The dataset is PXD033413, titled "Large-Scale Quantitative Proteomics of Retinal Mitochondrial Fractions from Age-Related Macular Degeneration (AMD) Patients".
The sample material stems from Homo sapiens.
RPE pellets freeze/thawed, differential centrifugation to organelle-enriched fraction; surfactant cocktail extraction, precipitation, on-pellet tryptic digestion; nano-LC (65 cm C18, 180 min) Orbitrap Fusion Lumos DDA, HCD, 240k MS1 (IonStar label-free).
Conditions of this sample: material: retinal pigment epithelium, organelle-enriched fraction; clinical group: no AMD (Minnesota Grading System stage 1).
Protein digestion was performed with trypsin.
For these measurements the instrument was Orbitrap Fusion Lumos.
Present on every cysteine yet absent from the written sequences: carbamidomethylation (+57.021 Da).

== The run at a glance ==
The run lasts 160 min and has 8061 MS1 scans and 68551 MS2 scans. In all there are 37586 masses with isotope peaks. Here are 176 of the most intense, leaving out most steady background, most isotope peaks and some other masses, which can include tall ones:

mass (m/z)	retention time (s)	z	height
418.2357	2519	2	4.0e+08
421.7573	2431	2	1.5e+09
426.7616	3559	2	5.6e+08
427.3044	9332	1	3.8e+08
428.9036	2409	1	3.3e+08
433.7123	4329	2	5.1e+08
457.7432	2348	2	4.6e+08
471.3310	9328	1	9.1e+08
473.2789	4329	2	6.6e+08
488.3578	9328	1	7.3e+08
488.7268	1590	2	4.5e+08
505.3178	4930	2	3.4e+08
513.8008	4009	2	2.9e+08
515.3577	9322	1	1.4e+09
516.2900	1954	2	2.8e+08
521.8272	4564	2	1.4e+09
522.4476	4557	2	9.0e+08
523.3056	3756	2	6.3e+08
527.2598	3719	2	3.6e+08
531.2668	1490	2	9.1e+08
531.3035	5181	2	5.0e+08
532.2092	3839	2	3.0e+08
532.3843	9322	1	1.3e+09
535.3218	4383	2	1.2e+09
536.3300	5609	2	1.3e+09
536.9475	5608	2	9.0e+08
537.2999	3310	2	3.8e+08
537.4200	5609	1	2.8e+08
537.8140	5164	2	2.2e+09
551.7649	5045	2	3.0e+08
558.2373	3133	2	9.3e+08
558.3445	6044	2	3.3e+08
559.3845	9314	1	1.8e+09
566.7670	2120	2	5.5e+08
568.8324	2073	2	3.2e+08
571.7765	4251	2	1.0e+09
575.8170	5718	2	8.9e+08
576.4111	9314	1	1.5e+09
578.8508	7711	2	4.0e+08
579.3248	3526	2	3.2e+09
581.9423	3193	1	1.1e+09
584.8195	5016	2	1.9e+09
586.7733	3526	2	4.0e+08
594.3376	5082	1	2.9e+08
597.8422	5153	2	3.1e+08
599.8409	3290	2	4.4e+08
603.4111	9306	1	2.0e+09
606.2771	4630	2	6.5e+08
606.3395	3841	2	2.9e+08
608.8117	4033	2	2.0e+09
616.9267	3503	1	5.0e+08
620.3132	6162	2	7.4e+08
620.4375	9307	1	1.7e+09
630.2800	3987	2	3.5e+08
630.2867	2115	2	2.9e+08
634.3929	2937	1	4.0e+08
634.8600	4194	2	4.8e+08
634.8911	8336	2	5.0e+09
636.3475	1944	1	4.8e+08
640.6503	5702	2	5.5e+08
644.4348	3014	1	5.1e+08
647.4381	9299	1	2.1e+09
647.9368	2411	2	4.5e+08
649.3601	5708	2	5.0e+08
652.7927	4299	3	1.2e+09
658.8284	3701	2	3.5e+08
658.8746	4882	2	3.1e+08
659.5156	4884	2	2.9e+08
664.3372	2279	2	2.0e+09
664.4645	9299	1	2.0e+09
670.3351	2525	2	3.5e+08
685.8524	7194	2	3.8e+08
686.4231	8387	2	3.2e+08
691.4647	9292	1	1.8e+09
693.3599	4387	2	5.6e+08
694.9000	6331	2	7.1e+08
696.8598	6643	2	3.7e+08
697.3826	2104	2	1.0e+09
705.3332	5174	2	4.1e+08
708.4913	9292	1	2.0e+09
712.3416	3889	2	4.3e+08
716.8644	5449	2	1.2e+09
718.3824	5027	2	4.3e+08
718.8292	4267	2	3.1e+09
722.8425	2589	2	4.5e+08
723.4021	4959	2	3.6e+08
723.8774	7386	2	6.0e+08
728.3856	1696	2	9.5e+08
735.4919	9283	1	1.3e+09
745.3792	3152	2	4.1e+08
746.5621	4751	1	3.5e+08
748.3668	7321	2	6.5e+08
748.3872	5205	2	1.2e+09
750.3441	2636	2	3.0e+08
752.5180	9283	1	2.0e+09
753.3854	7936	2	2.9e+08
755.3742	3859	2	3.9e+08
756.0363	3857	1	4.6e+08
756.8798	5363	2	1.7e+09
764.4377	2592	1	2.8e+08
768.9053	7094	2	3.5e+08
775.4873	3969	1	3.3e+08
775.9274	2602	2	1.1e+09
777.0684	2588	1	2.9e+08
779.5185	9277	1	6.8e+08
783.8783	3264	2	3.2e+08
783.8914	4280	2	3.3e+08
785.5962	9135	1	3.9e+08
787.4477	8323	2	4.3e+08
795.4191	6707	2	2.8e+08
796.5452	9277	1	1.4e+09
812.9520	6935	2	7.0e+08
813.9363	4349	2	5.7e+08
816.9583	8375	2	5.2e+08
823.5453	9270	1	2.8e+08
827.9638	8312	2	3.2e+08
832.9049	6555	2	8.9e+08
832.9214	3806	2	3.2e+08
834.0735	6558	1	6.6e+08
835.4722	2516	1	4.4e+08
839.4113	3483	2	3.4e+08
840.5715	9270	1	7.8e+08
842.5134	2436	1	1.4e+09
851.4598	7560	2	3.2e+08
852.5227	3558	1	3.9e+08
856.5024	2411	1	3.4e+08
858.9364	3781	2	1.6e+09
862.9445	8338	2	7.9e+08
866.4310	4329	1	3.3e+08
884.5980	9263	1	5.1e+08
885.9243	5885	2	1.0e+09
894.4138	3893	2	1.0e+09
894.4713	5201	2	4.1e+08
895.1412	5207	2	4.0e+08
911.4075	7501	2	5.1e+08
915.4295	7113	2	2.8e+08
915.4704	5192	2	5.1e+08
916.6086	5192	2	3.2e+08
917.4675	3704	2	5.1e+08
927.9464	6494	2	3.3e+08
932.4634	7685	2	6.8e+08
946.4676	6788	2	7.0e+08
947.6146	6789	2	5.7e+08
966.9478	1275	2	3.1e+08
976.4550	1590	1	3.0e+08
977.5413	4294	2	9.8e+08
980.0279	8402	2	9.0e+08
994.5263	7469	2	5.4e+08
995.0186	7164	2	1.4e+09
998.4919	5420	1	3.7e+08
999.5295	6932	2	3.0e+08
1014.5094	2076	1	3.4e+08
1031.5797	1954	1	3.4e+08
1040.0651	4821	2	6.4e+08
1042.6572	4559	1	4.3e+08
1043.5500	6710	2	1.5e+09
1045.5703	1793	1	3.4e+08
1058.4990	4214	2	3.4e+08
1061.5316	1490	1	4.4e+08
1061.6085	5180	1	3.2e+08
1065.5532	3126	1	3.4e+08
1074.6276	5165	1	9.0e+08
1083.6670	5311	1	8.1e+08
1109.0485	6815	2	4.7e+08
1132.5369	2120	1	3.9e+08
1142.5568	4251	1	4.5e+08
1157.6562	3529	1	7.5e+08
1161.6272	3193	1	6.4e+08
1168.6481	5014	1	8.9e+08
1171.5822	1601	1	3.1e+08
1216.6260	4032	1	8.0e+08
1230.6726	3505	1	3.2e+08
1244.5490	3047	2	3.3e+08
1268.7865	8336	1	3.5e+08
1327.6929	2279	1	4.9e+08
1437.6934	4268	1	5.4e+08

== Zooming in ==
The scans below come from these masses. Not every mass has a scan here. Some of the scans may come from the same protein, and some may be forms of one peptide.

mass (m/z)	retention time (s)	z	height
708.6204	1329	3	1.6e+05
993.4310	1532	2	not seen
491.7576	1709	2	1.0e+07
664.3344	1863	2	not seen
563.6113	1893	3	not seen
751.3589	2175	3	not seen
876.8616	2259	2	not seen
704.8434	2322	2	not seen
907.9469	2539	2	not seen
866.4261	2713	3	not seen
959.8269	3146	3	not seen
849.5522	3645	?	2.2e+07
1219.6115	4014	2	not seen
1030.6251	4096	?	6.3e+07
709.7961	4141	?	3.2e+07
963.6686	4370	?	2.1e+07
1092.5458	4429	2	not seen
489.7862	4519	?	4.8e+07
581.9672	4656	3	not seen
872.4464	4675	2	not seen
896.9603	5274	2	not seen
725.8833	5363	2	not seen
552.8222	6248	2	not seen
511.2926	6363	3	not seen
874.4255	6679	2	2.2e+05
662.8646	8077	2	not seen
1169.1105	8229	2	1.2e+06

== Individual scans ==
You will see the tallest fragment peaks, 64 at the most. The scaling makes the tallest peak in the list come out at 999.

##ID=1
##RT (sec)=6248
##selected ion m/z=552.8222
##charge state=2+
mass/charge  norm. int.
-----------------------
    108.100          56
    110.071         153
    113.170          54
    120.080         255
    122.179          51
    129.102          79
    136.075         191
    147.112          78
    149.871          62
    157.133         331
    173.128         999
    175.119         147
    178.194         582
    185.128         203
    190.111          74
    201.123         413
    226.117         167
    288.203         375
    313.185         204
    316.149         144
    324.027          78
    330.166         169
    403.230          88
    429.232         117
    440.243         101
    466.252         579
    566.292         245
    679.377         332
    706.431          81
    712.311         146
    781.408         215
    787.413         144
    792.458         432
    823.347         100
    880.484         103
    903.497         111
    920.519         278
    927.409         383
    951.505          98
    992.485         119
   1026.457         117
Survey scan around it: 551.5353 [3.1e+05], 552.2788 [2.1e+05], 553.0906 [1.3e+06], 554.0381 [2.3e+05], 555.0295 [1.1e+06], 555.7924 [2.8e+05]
Identified fragments:
- 175.12: y1 +R
- 288.20: y2 +L
- 403.23: y3 +D
- 566.29: y4 +Y
- 679.38: y5 +L
- 792.46: y6 +L
- 920.52: y7 +Q
- 185.13: b2 +AL
- 313.19: b3 +Q
- 903.50: y7-NH3
- 157.13: a2
- 136.08: immonium Y
Matches:
#1 ALQLLYDLR [0.99]

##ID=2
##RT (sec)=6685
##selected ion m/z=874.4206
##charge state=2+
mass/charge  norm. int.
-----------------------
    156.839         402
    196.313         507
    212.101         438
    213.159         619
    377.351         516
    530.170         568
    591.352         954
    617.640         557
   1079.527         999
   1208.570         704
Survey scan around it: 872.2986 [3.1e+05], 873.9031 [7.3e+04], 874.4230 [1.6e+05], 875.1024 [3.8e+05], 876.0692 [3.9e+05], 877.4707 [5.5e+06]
Identified fragments:
- 591.35: y5
- 1079.53: y10
- 1208.57: y11 +E
- 213.16: internal LV
Matches:
#1 (pyro)-QLVSEEDNTSAPSLFK [0.60]

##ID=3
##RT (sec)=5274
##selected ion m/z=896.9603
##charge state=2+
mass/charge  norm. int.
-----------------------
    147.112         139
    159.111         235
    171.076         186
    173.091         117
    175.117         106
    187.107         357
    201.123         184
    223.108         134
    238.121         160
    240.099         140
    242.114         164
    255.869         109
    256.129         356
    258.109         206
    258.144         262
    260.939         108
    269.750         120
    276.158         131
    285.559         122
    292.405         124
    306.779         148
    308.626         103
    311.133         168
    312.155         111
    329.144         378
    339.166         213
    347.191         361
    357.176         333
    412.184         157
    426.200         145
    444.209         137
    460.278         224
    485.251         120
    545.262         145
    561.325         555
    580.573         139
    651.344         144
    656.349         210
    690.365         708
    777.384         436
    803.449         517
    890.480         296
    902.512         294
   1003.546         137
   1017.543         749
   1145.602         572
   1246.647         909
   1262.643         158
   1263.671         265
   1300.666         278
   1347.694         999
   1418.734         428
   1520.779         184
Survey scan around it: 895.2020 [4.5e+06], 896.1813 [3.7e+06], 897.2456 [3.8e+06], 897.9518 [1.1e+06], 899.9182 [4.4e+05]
Identified fragments:
- 147.11: y1 +K
- 347.19: y3 +AE
- 460.28: y4 +L
- 561.33: y5 +T
- 690.37: y6 +E
- 803.45: y7 +I
- 902.51: y8 +V
- 1017.54: y9 +D
- 1145.60: y10 +Q
- 1246.65: y11 +T
- 1347.69: y12 +T
- 1418.73: y13 +A
- 187.11: b2 +VS
- 258.14: y2-H2O
- 256.13: b3-H2O
- 357.18: b4-H2O
- 159.11: a2
- 173.09: internal TA
- 444.21: internal TQDV
Matches:
#1 VSSTATTQDVIETLAEK [0.99]

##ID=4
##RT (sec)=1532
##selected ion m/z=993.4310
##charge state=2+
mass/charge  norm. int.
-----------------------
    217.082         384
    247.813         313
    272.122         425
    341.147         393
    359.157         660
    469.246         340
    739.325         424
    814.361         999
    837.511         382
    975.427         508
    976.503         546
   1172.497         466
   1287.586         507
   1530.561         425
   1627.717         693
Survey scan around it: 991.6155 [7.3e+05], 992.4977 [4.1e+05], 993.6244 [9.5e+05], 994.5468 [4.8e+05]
Identified fragments:
- 1172.50: y11
- 1627.72: y16
- 359.16: b4
- 814.36: b9
- 217.08: y2-NH3
- 341.15: b4-H2O
Matches:
#1 VSGDAGPMVATAGFCGHHSQ [0.60]

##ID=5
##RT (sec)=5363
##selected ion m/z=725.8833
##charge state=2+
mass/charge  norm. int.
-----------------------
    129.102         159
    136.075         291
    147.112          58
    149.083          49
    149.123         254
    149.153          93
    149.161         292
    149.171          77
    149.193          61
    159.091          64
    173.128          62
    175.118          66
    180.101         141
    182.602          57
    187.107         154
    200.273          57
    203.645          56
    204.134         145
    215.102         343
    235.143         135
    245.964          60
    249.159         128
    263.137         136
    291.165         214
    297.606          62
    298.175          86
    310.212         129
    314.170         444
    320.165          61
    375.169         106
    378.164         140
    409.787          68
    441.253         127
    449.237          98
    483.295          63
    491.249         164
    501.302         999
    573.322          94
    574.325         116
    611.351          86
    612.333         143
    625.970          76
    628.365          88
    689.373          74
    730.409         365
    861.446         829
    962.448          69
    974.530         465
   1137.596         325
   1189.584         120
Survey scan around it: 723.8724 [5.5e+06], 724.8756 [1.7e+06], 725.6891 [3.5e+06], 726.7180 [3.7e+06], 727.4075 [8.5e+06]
Identified fragments:
- 147.11: y1 +K
- 204.13: y2 +G
- 291.17: y3 +S
- 501.30: y5 +PL
- 730.41: y7 +TQ
- 861.45: y8 +M
- 974.53: y9 +I
- 1137.60: y10 +Y
- 215.10: b2 +VD
- 314.17: b3 +V
- 129.10: y1-H2O
- 483.30: y5-H2O
- 611.35: y6-H2O
- 612.33: y6-NH3
- 187.11: a2
- 235.14: internal VY-CO
- 263.14: internal VY
- 298.18: internal PLS
- 378.16: internal DVY
- 491.25: internal DVYI
- 136.08: immonium Y
Matches:
#1 VDVYIMTQPLSGK [0.99]

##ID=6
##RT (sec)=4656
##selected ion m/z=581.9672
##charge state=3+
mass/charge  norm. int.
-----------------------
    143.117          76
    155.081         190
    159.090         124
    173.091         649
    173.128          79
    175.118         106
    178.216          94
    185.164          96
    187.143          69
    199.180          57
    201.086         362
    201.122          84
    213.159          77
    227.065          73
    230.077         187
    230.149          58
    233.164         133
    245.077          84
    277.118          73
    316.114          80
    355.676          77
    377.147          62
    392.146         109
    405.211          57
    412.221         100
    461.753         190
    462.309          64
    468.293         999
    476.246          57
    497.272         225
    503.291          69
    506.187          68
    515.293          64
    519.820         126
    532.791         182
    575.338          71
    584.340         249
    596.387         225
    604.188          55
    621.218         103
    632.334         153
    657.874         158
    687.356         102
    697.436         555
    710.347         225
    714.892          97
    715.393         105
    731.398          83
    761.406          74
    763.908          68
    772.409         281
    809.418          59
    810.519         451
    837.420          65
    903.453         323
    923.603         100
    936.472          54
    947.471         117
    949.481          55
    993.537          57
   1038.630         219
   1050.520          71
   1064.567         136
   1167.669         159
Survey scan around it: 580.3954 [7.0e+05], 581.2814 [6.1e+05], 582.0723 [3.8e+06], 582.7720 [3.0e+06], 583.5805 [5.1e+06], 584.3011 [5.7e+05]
Identified fragments:
- 175.12: y1 +R
- 468.29: y4 +PPV
- 596.39: y5 +K
- 697.44: y6 +T
- 810.52: y7 +I
- 923.60: y8 +I
- 462.31: y8++
- 1038.63: y9 +D
- 519.82: y9++
- 1167.67: y10 +E
- 584.34: y10++
- 657.87: y11++ +F
- 714.89: y12++ +N
- 772.41: y13++ +D
- 201.09: b2 +AE
- 316.11: b3 +D
- 575.34: y10-H2O++
- 173.09: a2
- 227.07: internal ED-H2O
- 230.08: internal DN
- 230.15: internal TK
- 245.08: internal ED
- 277.12: internal FE
- 377.15: internal DNF
- 392.15: internal FED
- 506.19: internal EDNF
- 715.39: y12++ isotope
Matches:
#1 AEDNFEDIITKPPVR [0.99]

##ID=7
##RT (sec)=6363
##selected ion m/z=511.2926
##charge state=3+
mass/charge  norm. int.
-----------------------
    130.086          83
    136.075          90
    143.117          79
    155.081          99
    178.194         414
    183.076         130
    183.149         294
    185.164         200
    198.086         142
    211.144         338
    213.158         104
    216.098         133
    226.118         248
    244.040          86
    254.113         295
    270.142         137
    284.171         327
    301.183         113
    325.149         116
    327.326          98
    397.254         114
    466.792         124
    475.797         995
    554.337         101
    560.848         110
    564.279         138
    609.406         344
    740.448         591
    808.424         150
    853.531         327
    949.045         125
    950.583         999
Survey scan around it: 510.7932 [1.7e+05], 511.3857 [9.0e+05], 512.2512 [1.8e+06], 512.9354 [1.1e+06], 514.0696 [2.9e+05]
Identified fragments:
- 284.17: y2 +HK
- 397.25: y3 +I
- 609.41: y5 +VI
- 740.45: y6 +M
- 853.53: y7 +L
- 950.58: y8 +P
- 475.80: y8++
- 560.85: y10++ +GL
- 183.08: b2 +(pyro)-EA
- 254.11: b3 +A
- 325.15: b4 +A
- 130.09: y1-NH3
- 564.28: b7-H2O
- 155.08: a2
- 226.12: a3
- 183.15: internal LP-CO
- 185.16: internal VI-CO
- 198.09: internal ASG-H2O
- 211.14: internal LP
- 213.16: internal VI
- 216.10: internal ASG
- 554.34: internal PLMVI
Matches:
#1 (pyro)-EAAASGLPLMVIIHK [0.70]

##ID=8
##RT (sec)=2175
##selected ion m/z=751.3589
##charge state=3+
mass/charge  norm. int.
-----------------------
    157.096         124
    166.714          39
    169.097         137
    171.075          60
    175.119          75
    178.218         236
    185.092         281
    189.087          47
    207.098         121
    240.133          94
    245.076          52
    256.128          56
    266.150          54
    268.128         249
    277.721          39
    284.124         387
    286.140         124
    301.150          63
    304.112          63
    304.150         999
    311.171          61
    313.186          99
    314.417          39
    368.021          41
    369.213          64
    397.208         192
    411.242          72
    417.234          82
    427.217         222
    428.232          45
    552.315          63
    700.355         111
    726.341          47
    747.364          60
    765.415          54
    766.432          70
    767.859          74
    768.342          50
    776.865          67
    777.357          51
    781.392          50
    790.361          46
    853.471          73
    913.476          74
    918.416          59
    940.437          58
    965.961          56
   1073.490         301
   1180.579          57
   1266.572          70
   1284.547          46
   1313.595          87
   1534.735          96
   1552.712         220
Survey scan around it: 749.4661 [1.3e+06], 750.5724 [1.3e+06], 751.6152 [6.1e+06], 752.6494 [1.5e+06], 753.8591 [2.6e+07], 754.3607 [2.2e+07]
Identified fragments:
- 207.10: y2 +ST
- 304.15: y3 +P
- 417.23: y4 +L
- 700.36: y7 +PGE
- 169.10: b2 +AP
- 240.13: b3 +A
- 552.32: b6 +PSK
- 726.34: b15++
- 1552.71: b16 +T
- 776.87: b16++
- 918.42: b19++ +PGE
- 189.09: y2-H2O
- 286.14: y3-H2O
- 1313.60: y13-NH3
- 767.86: b16-H2O++
- 768.34: b16-NH3++
- 965.96: b20-H2O++
- 157.10: internal PS-CO
- 185.09: internal PS
- 256.13: internal APS
- 266.15: internal PAP
- 284.12: internal PGE
- 313.19: internal PSK
- 397.21: internal PGEL
- 427.22: internal ELPS
Matches:
#1 APAPSKPGESQESQGTPGELPST [0.90]

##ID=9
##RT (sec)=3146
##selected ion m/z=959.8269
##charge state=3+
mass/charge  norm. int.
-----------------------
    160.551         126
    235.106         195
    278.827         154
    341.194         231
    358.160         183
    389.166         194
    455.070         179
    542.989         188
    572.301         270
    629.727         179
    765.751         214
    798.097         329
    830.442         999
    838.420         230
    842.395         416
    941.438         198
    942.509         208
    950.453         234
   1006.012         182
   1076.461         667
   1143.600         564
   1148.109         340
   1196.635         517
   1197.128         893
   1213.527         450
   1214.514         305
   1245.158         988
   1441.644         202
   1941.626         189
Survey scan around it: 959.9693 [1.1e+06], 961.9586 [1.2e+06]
Identified fragments:
- 1143.60: y10
- 572.30: y10++
- 1148.11: y21++
- 1196.64: y22++ +P
- 1245.16: y23++ +P
- 389.17: b4
- 1006.01: y18-NH3++
- 1197.13: y22++ isotope
Matches:
#1 ASETPPPVAQPKPEAPHPGLETTLQER [0.60]

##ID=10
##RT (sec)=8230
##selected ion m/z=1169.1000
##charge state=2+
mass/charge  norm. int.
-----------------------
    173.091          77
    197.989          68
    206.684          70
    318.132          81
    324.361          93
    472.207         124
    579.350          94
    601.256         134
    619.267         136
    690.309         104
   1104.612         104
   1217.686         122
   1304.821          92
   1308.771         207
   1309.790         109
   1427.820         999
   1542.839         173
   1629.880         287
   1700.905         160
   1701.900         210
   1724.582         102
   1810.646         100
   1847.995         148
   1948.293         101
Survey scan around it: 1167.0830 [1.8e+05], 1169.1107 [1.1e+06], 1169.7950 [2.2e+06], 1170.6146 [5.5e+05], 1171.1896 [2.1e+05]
Identified fragments:
- 1104.61: y10
- 1217.69: y11 +L
- 1427.82: y13 +PI
- 1542.84: y14 +D
- 1629.88: y15 +S
- 1700.91: y16 +A
- 1848.00: y17 +F
- 173.09: b2 +TA
- 472.21: b5-H2O
- 619.27: b6-H2O
- 690.31: b7-H2O
- 1701.90: y16 isotope
Matches:
#1 TATESFASDPILYRPVAVALDT [0.90]

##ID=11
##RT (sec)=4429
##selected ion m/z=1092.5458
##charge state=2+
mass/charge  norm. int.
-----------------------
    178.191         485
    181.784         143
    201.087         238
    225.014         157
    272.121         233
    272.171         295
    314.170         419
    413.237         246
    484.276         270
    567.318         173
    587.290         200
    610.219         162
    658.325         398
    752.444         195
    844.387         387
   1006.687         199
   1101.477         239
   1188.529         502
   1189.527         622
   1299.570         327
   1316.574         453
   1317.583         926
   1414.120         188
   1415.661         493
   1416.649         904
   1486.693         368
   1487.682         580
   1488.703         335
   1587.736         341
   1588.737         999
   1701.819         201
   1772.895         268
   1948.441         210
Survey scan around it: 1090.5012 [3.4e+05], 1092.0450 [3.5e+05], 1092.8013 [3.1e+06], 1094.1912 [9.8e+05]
Identified fragments:
- 272.17: y2 +PR
- 587.29: y7
- 658.33: y8 +A
- 844.39: y10 +GE
- 1101.48: y12 +EQ
- 1188.53: y13 +S
- 1316.57: y14 +Q
- 1415.66: y15 +V
- 1486.69: y16 +A
- 1587.74: y17 +T
- 201.09: b2 +AE
- 314.17: b3 +L
- 413.24: b4 +V
- 484.28: b5 +A
- 1299.57: y14-NH3
- 1189.53: y13 isotope
Matches:
#1 AELVALTAVQSEQGEAGGGGSPR [0.99]

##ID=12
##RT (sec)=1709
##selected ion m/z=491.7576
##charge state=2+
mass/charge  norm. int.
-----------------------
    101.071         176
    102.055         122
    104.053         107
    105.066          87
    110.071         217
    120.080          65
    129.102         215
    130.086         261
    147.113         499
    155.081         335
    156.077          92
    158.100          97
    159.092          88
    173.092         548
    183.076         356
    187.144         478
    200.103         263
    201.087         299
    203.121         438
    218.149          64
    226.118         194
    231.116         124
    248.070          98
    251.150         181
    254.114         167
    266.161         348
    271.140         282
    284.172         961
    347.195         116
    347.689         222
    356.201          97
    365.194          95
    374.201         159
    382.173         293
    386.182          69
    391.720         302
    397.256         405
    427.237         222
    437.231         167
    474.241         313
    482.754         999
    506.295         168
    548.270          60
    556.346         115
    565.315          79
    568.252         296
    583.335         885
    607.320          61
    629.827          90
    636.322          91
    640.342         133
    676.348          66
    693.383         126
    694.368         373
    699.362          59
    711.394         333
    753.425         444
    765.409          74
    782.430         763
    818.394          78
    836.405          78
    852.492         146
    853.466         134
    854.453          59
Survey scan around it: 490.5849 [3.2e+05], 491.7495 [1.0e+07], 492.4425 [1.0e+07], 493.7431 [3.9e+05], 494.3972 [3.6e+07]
Identified fragments:
- 147.11: y1 +K
- 284.17: y2 +H
- 397.26: y3 +L
- 583.34: y4 +W
- 711.39: y5 +Q
- 356.20: y5++
- 782.43: y6 +A
- 391.72: y6++
- 853.47: y7 +A
- 427.24: y7++
- 201.09: b2 +EA
- 836.41: b7
- 129.10: y1-H2O
- 130.09: y1-NH3
- 266.16: y2-H2O
- 694.37: y5-NH3
- 347.69: y5-NH3++
- 765.41: y6-NH3
- 183.08: b2-H2O
- 254.11: b3-H2O
- 382.17: b4-H2O
- 568.25: b5-H2O
- 818.39: b7-H2O
- 102.06: a1
- 173.09: a2
- 482.75: precursor-H2O++
- 200.10: internal AQ
- 251.15: internal LH
- 271.14: internal AAQ
- 386.18: internal AQW
- 437.23: internal WLH
- 101.07: immonium Q
- 110.07: immonium H
- 159.09: immonium W
Matches:
#1 EAAQWLHK [0.99]

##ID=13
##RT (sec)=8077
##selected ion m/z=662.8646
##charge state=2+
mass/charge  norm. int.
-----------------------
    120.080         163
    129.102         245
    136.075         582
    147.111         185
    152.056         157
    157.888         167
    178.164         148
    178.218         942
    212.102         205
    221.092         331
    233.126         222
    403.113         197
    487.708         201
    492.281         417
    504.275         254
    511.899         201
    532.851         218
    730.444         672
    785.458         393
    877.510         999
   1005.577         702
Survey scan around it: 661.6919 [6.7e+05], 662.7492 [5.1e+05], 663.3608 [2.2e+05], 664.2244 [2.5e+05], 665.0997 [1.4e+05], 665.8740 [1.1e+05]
Identified fragments:
- 504.28: y4
- 730.44: y6 +LL
- 877.51: y7 +F
- 1005.58: y8 +Q
- 221.09: b2 +YG
- 120.08: immonium F
- 136.08: immonium Y
Matches:
#1 YGVQFLLDTLR [0.99]

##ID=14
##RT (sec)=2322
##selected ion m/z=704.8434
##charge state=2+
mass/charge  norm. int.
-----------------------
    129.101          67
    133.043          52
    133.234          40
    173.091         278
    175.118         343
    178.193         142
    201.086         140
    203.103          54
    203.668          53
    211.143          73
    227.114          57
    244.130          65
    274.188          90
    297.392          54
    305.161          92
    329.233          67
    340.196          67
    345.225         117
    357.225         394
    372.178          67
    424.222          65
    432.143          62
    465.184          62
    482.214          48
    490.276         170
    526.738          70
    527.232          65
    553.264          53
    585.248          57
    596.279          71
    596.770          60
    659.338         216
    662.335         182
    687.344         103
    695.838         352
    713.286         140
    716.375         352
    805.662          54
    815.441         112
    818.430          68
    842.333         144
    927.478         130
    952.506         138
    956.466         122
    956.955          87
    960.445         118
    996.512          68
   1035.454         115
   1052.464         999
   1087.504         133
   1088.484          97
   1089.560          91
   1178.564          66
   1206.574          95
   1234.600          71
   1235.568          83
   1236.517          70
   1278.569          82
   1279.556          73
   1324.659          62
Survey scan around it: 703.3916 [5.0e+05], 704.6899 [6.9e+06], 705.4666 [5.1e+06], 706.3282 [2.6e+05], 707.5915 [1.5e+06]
Identified fragments:
- 175.12: y1 +R
- 482.21: y3 +CF
- 553.26: y4 +A
- 713.29: y5 +C
- 842.33: y6 +E
- 1052.46: y8 +PL
- 526.74: y8++
- 357.23: b3 +LSR
- 927.48: b8
- 1087.50: b9 +C
- 305.16: y2-NH3
- 465.18: y3-NH3
- 1035.45: y8-NH3
- 596.28: y9-NH3++
- 1278.57: y10-NH3
- 340.20: b3-NH3
- 329.23: a3
- 695.84: precursor-H2O++
- 211.14: internal PL
- 133.04: immonium C(cam)
Matches:
#1 LSRPLECACFR [0.99]

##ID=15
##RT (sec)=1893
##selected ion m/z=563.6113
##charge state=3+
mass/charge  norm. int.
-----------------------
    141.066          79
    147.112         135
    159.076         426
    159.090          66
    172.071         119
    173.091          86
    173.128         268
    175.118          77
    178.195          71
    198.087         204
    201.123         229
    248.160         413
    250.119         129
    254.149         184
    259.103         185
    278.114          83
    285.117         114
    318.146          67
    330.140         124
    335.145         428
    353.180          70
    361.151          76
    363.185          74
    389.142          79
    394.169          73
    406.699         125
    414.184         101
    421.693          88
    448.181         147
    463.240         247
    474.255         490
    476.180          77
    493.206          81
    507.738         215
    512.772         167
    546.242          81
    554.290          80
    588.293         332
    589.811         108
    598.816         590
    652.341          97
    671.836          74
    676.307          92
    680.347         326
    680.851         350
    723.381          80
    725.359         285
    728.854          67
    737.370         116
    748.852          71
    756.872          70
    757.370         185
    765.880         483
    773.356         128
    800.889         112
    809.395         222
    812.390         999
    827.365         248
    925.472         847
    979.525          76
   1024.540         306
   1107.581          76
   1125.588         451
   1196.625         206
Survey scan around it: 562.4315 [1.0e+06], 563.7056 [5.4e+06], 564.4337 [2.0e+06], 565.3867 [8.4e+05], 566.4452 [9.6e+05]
Identified fragments:
- 147.11: y1 +K
- 248.16: y2 +T
- 474.26: y4 +PE
- 588.29: y5 +N
- 725.36: y6 +H
- 363.19: y6++
- 812.39: y7 +S
- 406.70: y7++
- 925.47: y8 +I
- 463.24: y8++
- 1024.54: y9 +V
- 512.77: y9++
- 1125.59: y10 +T
- 1196.63: y11 +A
- 598.82: y11++
- 680.35: y12++ +Y
- 737.37: y13++ +N
- 765.88: y14++ +G
- 809.40: y15++ +S
- 159.08: b2 +AS
- 330.14: b4 +GN
- 493.21: b5 +Y
- 1107.58: y10-H2O
- 554.29: y10-H2O++
- 589.81: y11-H2O++
- 671.84: y12-NH3++
- 728.85: y13-NH3++
- 756.87: y14-H2O++
- 757.37: y14-NH3++
- 800.89: y15-NH3++
- 141.07: b2-H2O
- 198.09: b3-H2O
- 476.18: b5-NH3
- 172.07: internal GN
- 173.09: internal AT
- 173.13: internal TV-CO
- 201.12: internal TV
- 250.12: internal NY-CO
- 259.10: internal SGN
- 278.11: internal NY
- 680.85: y12++ isotope
Matches:
#1 ASGNYATVISHNPETK [0.99]

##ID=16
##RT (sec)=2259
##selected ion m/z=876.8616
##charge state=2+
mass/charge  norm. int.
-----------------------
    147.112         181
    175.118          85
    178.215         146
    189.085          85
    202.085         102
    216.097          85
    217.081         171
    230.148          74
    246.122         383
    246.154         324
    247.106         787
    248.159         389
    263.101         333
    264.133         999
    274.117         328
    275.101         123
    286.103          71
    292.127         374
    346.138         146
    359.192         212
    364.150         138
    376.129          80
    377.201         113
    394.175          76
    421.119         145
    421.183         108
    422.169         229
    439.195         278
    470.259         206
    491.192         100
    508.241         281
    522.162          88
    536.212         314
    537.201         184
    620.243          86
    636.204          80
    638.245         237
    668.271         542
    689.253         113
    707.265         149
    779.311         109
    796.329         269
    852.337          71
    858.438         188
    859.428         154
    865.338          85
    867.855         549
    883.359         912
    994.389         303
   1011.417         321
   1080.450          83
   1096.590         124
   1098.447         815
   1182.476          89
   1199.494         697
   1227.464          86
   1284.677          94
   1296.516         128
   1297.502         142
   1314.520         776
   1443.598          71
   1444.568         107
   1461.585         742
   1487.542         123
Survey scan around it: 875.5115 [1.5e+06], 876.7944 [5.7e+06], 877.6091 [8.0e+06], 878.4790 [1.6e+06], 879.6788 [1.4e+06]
Identified fragments:
- 147.11: y1 +K
- 248.16: y2 +T
- 377.20: y3 +E
- 508.24: y4 +M
- 668.27: y5 +C
- 796.33: y6 +Q
- 883.36: y7 +S
- 1011.42: y8 +Q
- 1098.45: y9 +S
- 1199.49: y10 +T
- 1314.52: y11 +D
- 1461.59: y12 +F
- 292.13: b2 +QY
- 439.20: b3 +F
- 230.15: y2-H2O
- 359.19: y3-H2O
- 994.39: y8-NH3
- 1182.48: y10-NH3
- 1296.52: y11-H2O
- 1297.50: y11-NH3
- 1444.57: y12-NH3
- 274.12: b2-H2O
- 275.10: b2-NH3
- 421.18: b3-H2O
- 422.17: b3-NH3
- 536.21: b4-H2O
- 638.25: b5-NH3
- 1227.46: b10-H2O
- 1487.54: b12-H2O
- 264.13: a2
- 867.86: precursor-H2O++
- 189.09: internal TS
- 216.10: internal SQ
- 217.08: internal DT
- 263.10: internal FD
- 346.14: internal FDT-H2O
- 364.15: internal FDT
- 376.13: internal SQC
- 421.12: internal CME
- 522.16: internal CMET
Matches:
#1 QYFDTSQSQCMETK [0.99]

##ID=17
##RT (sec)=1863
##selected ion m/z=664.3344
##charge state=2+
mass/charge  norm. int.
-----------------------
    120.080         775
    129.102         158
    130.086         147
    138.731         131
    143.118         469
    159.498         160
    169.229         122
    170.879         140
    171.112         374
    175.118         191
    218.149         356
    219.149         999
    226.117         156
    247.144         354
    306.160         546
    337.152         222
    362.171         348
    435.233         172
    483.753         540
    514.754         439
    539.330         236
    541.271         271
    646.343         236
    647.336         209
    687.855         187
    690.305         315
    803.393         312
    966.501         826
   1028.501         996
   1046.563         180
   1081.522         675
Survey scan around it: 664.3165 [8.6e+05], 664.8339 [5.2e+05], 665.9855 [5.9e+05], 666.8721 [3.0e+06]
Identified fragments:
- 218.15: y2 +AK
- 539.33: y5 +HAL
- 966.50: y9
- 483.75: y9++
- 1081.52: y10 +D
- 541.27: y10++
- 247.14: b2 +FV
- 362.17: b3 +D
- 129.10: y1-H2O
- 130.09: y1-NH3
- 219.15: a2
- 120.08: immonium F
Matches:
#1 FVDPSQDHALAK [0.90]

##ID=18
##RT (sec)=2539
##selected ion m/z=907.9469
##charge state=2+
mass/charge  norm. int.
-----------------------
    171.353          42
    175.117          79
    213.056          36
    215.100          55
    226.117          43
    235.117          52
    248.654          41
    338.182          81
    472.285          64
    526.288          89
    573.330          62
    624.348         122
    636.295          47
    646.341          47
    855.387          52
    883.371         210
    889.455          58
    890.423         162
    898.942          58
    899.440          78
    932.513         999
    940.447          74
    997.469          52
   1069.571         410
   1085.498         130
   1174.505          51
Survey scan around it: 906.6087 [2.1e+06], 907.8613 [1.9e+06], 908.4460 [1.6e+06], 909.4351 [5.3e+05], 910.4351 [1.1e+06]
Identified fragments:
- 175.12: y1 +R
- 472.29: y4 +PVT
- 573.33: y5 +T
- 932.51: y8 +PYV
- 1069.57: y9 +H
- 215.10: b2 +VD
- 883.37: b8
- 526.29: y9-H2O++
- 898.94: precursor-H2O++
- 235.12: internal HP
- 899.44: precursor-H2O++ isotope
Matches:
#1 VDESESVHPYVTPVTR [0.90]

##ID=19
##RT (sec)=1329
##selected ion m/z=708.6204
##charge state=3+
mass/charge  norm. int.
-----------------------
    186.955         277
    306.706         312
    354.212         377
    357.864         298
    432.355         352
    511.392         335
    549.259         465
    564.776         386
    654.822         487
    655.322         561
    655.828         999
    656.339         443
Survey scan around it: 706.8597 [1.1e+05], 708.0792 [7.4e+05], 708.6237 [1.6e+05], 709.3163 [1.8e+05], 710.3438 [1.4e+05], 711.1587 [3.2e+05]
Identified fragments: none
Matches: not identified

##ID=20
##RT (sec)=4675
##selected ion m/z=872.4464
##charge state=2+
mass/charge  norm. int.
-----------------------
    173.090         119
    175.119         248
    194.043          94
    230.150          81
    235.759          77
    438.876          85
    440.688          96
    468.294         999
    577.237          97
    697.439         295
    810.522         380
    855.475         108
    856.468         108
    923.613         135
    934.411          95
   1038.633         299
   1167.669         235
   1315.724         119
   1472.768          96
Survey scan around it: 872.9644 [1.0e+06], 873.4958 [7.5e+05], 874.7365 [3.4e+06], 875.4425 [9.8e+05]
Same neutral mass as scan 6, at another charge and at about the same time. Recurring here: that scan's y1, y4, y6, y7, y8, y9 and y10.
Identified fragments:
- 175.12: y1 +R
- 468.29: y4 +PPV
- 697.44: y6 +TK
- 810.52: y7 +I
- 923.61: y8 +I
- 1038.63: y9 +D
- 1167.67: y10 +E
- 173.09: a2
- 230.15: internal TK
Matches:
#1 AEDNFEDIITKPPVR [0.99]

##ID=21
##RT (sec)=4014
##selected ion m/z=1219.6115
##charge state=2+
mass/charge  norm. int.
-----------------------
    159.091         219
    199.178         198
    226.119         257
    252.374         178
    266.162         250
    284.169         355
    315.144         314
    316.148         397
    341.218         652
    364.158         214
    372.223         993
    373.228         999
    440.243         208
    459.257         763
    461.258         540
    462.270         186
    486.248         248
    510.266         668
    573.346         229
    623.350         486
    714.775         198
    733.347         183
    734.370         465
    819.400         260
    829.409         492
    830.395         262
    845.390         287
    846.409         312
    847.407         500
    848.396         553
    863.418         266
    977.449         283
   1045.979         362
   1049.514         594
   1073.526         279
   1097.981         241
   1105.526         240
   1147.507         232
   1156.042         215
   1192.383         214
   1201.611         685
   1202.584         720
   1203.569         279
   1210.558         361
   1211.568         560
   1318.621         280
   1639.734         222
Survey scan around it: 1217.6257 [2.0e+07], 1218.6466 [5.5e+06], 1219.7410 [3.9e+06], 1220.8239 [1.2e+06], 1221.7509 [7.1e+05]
Identified fragments:
- 733.35: y6
- 846.41: y7 +I
- 1202.58: y10 +NEL
- 372.22: b4
- 830.40: b8
- 829.41: y7-NH3
- 1105.53: b10-H2O
Matches:
#1 KAATDDDLHRINELIQGNMQR [0.90]

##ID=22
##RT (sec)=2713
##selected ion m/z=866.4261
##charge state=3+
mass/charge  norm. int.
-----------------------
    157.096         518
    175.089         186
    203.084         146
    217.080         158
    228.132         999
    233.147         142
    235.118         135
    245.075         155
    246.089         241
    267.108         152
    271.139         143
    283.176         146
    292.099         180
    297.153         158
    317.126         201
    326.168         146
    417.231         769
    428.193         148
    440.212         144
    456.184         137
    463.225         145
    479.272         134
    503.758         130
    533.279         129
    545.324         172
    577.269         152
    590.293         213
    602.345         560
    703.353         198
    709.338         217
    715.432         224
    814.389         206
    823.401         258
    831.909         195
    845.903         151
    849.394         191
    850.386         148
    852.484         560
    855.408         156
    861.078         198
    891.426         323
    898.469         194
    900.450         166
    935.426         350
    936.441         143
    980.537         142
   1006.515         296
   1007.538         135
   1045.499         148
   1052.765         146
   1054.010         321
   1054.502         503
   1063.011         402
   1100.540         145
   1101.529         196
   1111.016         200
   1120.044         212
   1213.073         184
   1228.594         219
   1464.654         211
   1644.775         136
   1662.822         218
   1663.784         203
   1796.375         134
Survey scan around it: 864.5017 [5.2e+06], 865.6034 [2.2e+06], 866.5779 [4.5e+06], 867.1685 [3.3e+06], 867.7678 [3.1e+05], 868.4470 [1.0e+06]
Identified fragments:
- 233.15: y2 +TI
- 417.23: y4 +PS
- 545.32: y5 +K
- 602.35: y6 +G
- 715.43: y7 +I
- 852.48: y8 +H
- 980.54: y9 +Q
- 1662.82: y16
- 831.91: y16++
- 900.45: y17++ +H
- 1063.01: y20++ +PVE
- 1120.04: y21++ +N
- 814.39: y23+++ +AM
- 157.10: b2 +GV
- 228.13: b3 +A
- 935.43: b9
- 1464.65: b15
- 823.40: y16-NH3++
- 891.43: y17-H2O++
- 1054.01: y20-H2O++
- 1054.50: y20-NH3++
- 456.18: b5-NH3
- 175.09: internal AM-CO
- 203.08: internal AM
- 235.12: internal HP
- 246.09: internal MN
- 267.11: internal EH
- 283.18: internal GKP
- 317.13: internal AMN
- 326.17: internal PVE
- 440.21: internal NPVE
- 463.23: internal PVEH
Matches:
#1 GVAMNPVEHPFGGGNH(ox)QHIGKPSTI [0.60]
#2 GVAMNPVEHP(ox)FGGGNHQHIGKPSTI [0.40]
The site of the modification is ambiguous.

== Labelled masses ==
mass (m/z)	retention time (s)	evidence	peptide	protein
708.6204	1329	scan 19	unlabelled	-
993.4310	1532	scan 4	VSGDAGPMVATAGFCGHHSQ (uncertain)	ALPK2, if the peptide is right
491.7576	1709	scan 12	EAAQWLHK	AGPAT3
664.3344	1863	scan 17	FVDPSQDHALAK	AFDN
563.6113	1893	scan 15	ASGNYATVISHNPETK	RPL8
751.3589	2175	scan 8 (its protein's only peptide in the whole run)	APAPSKPGESQESQGTPGELPST	GPR157 (rests on one peptide)
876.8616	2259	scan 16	QYFDTSQSQCMETK	SLC39A12
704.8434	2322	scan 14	LSRPLECACFR	RRAGA
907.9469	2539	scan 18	VDESESVHPYVTPVTR	NBEAL1
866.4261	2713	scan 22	GVAMNPVEHPFGGGNH(ox)QHIGKPSTI (site uncertain)	RPL8
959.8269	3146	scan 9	ASETPPPVAQPKPEAPHPGLETTLQER (uncertain)	CC2D1A, if the peptide is right
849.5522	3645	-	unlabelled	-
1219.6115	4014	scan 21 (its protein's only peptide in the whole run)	KAATDDDLHRINELIQGNMQR	SAP130 (rests on one peptide)
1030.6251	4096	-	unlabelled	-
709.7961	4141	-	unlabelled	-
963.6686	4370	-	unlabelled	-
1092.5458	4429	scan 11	AELVALTAVQSEQGEAGGGGSPR	KCNQ4
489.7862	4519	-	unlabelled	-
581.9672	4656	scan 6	AEDNFEDIITKPPVR	DYNC1LI1
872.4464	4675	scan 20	AEDNFEDIITKPPVR	DYNC1LI1
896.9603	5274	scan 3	VSSTATTQDVIETLAEK	AFDN
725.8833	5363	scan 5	VDVYIMTQPLSGK	PITPNM1
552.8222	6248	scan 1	ALQLLYDLR	COG1
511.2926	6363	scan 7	(pyro)-EAAASGLPLMVIIHK (uncertain)	TXNDC12, if the peptide is right
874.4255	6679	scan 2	(pyro)-QLVSEEDNTSAPSLFK (uncertain)	COG1, if the peptide is right
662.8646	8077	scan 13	YGVQFLLDTLR	NBEAL1
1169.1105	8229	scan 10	TATESFASDPILYRPVAVALDT	PKM

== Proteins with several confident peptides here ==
- Scans 3 and 17: 2 peptides of Afadin (AFDN, P55196). These scans cover residues 62-78 and 499-510 of its 1824 residues.
- Scans 13 and 18: 2 peptides of Neurobeachin-like protein 1 (NBEAL1, Q6ZS30). These scans cover residues 537-552 and 1040-1050 of its 2694 residues.
- Scans 15 and 22: 2 peptides of Large ribosomal subunit protein uL2 (RPL8, P62917). These scans cover residues 129-144 and 201-225 of its 257 residues.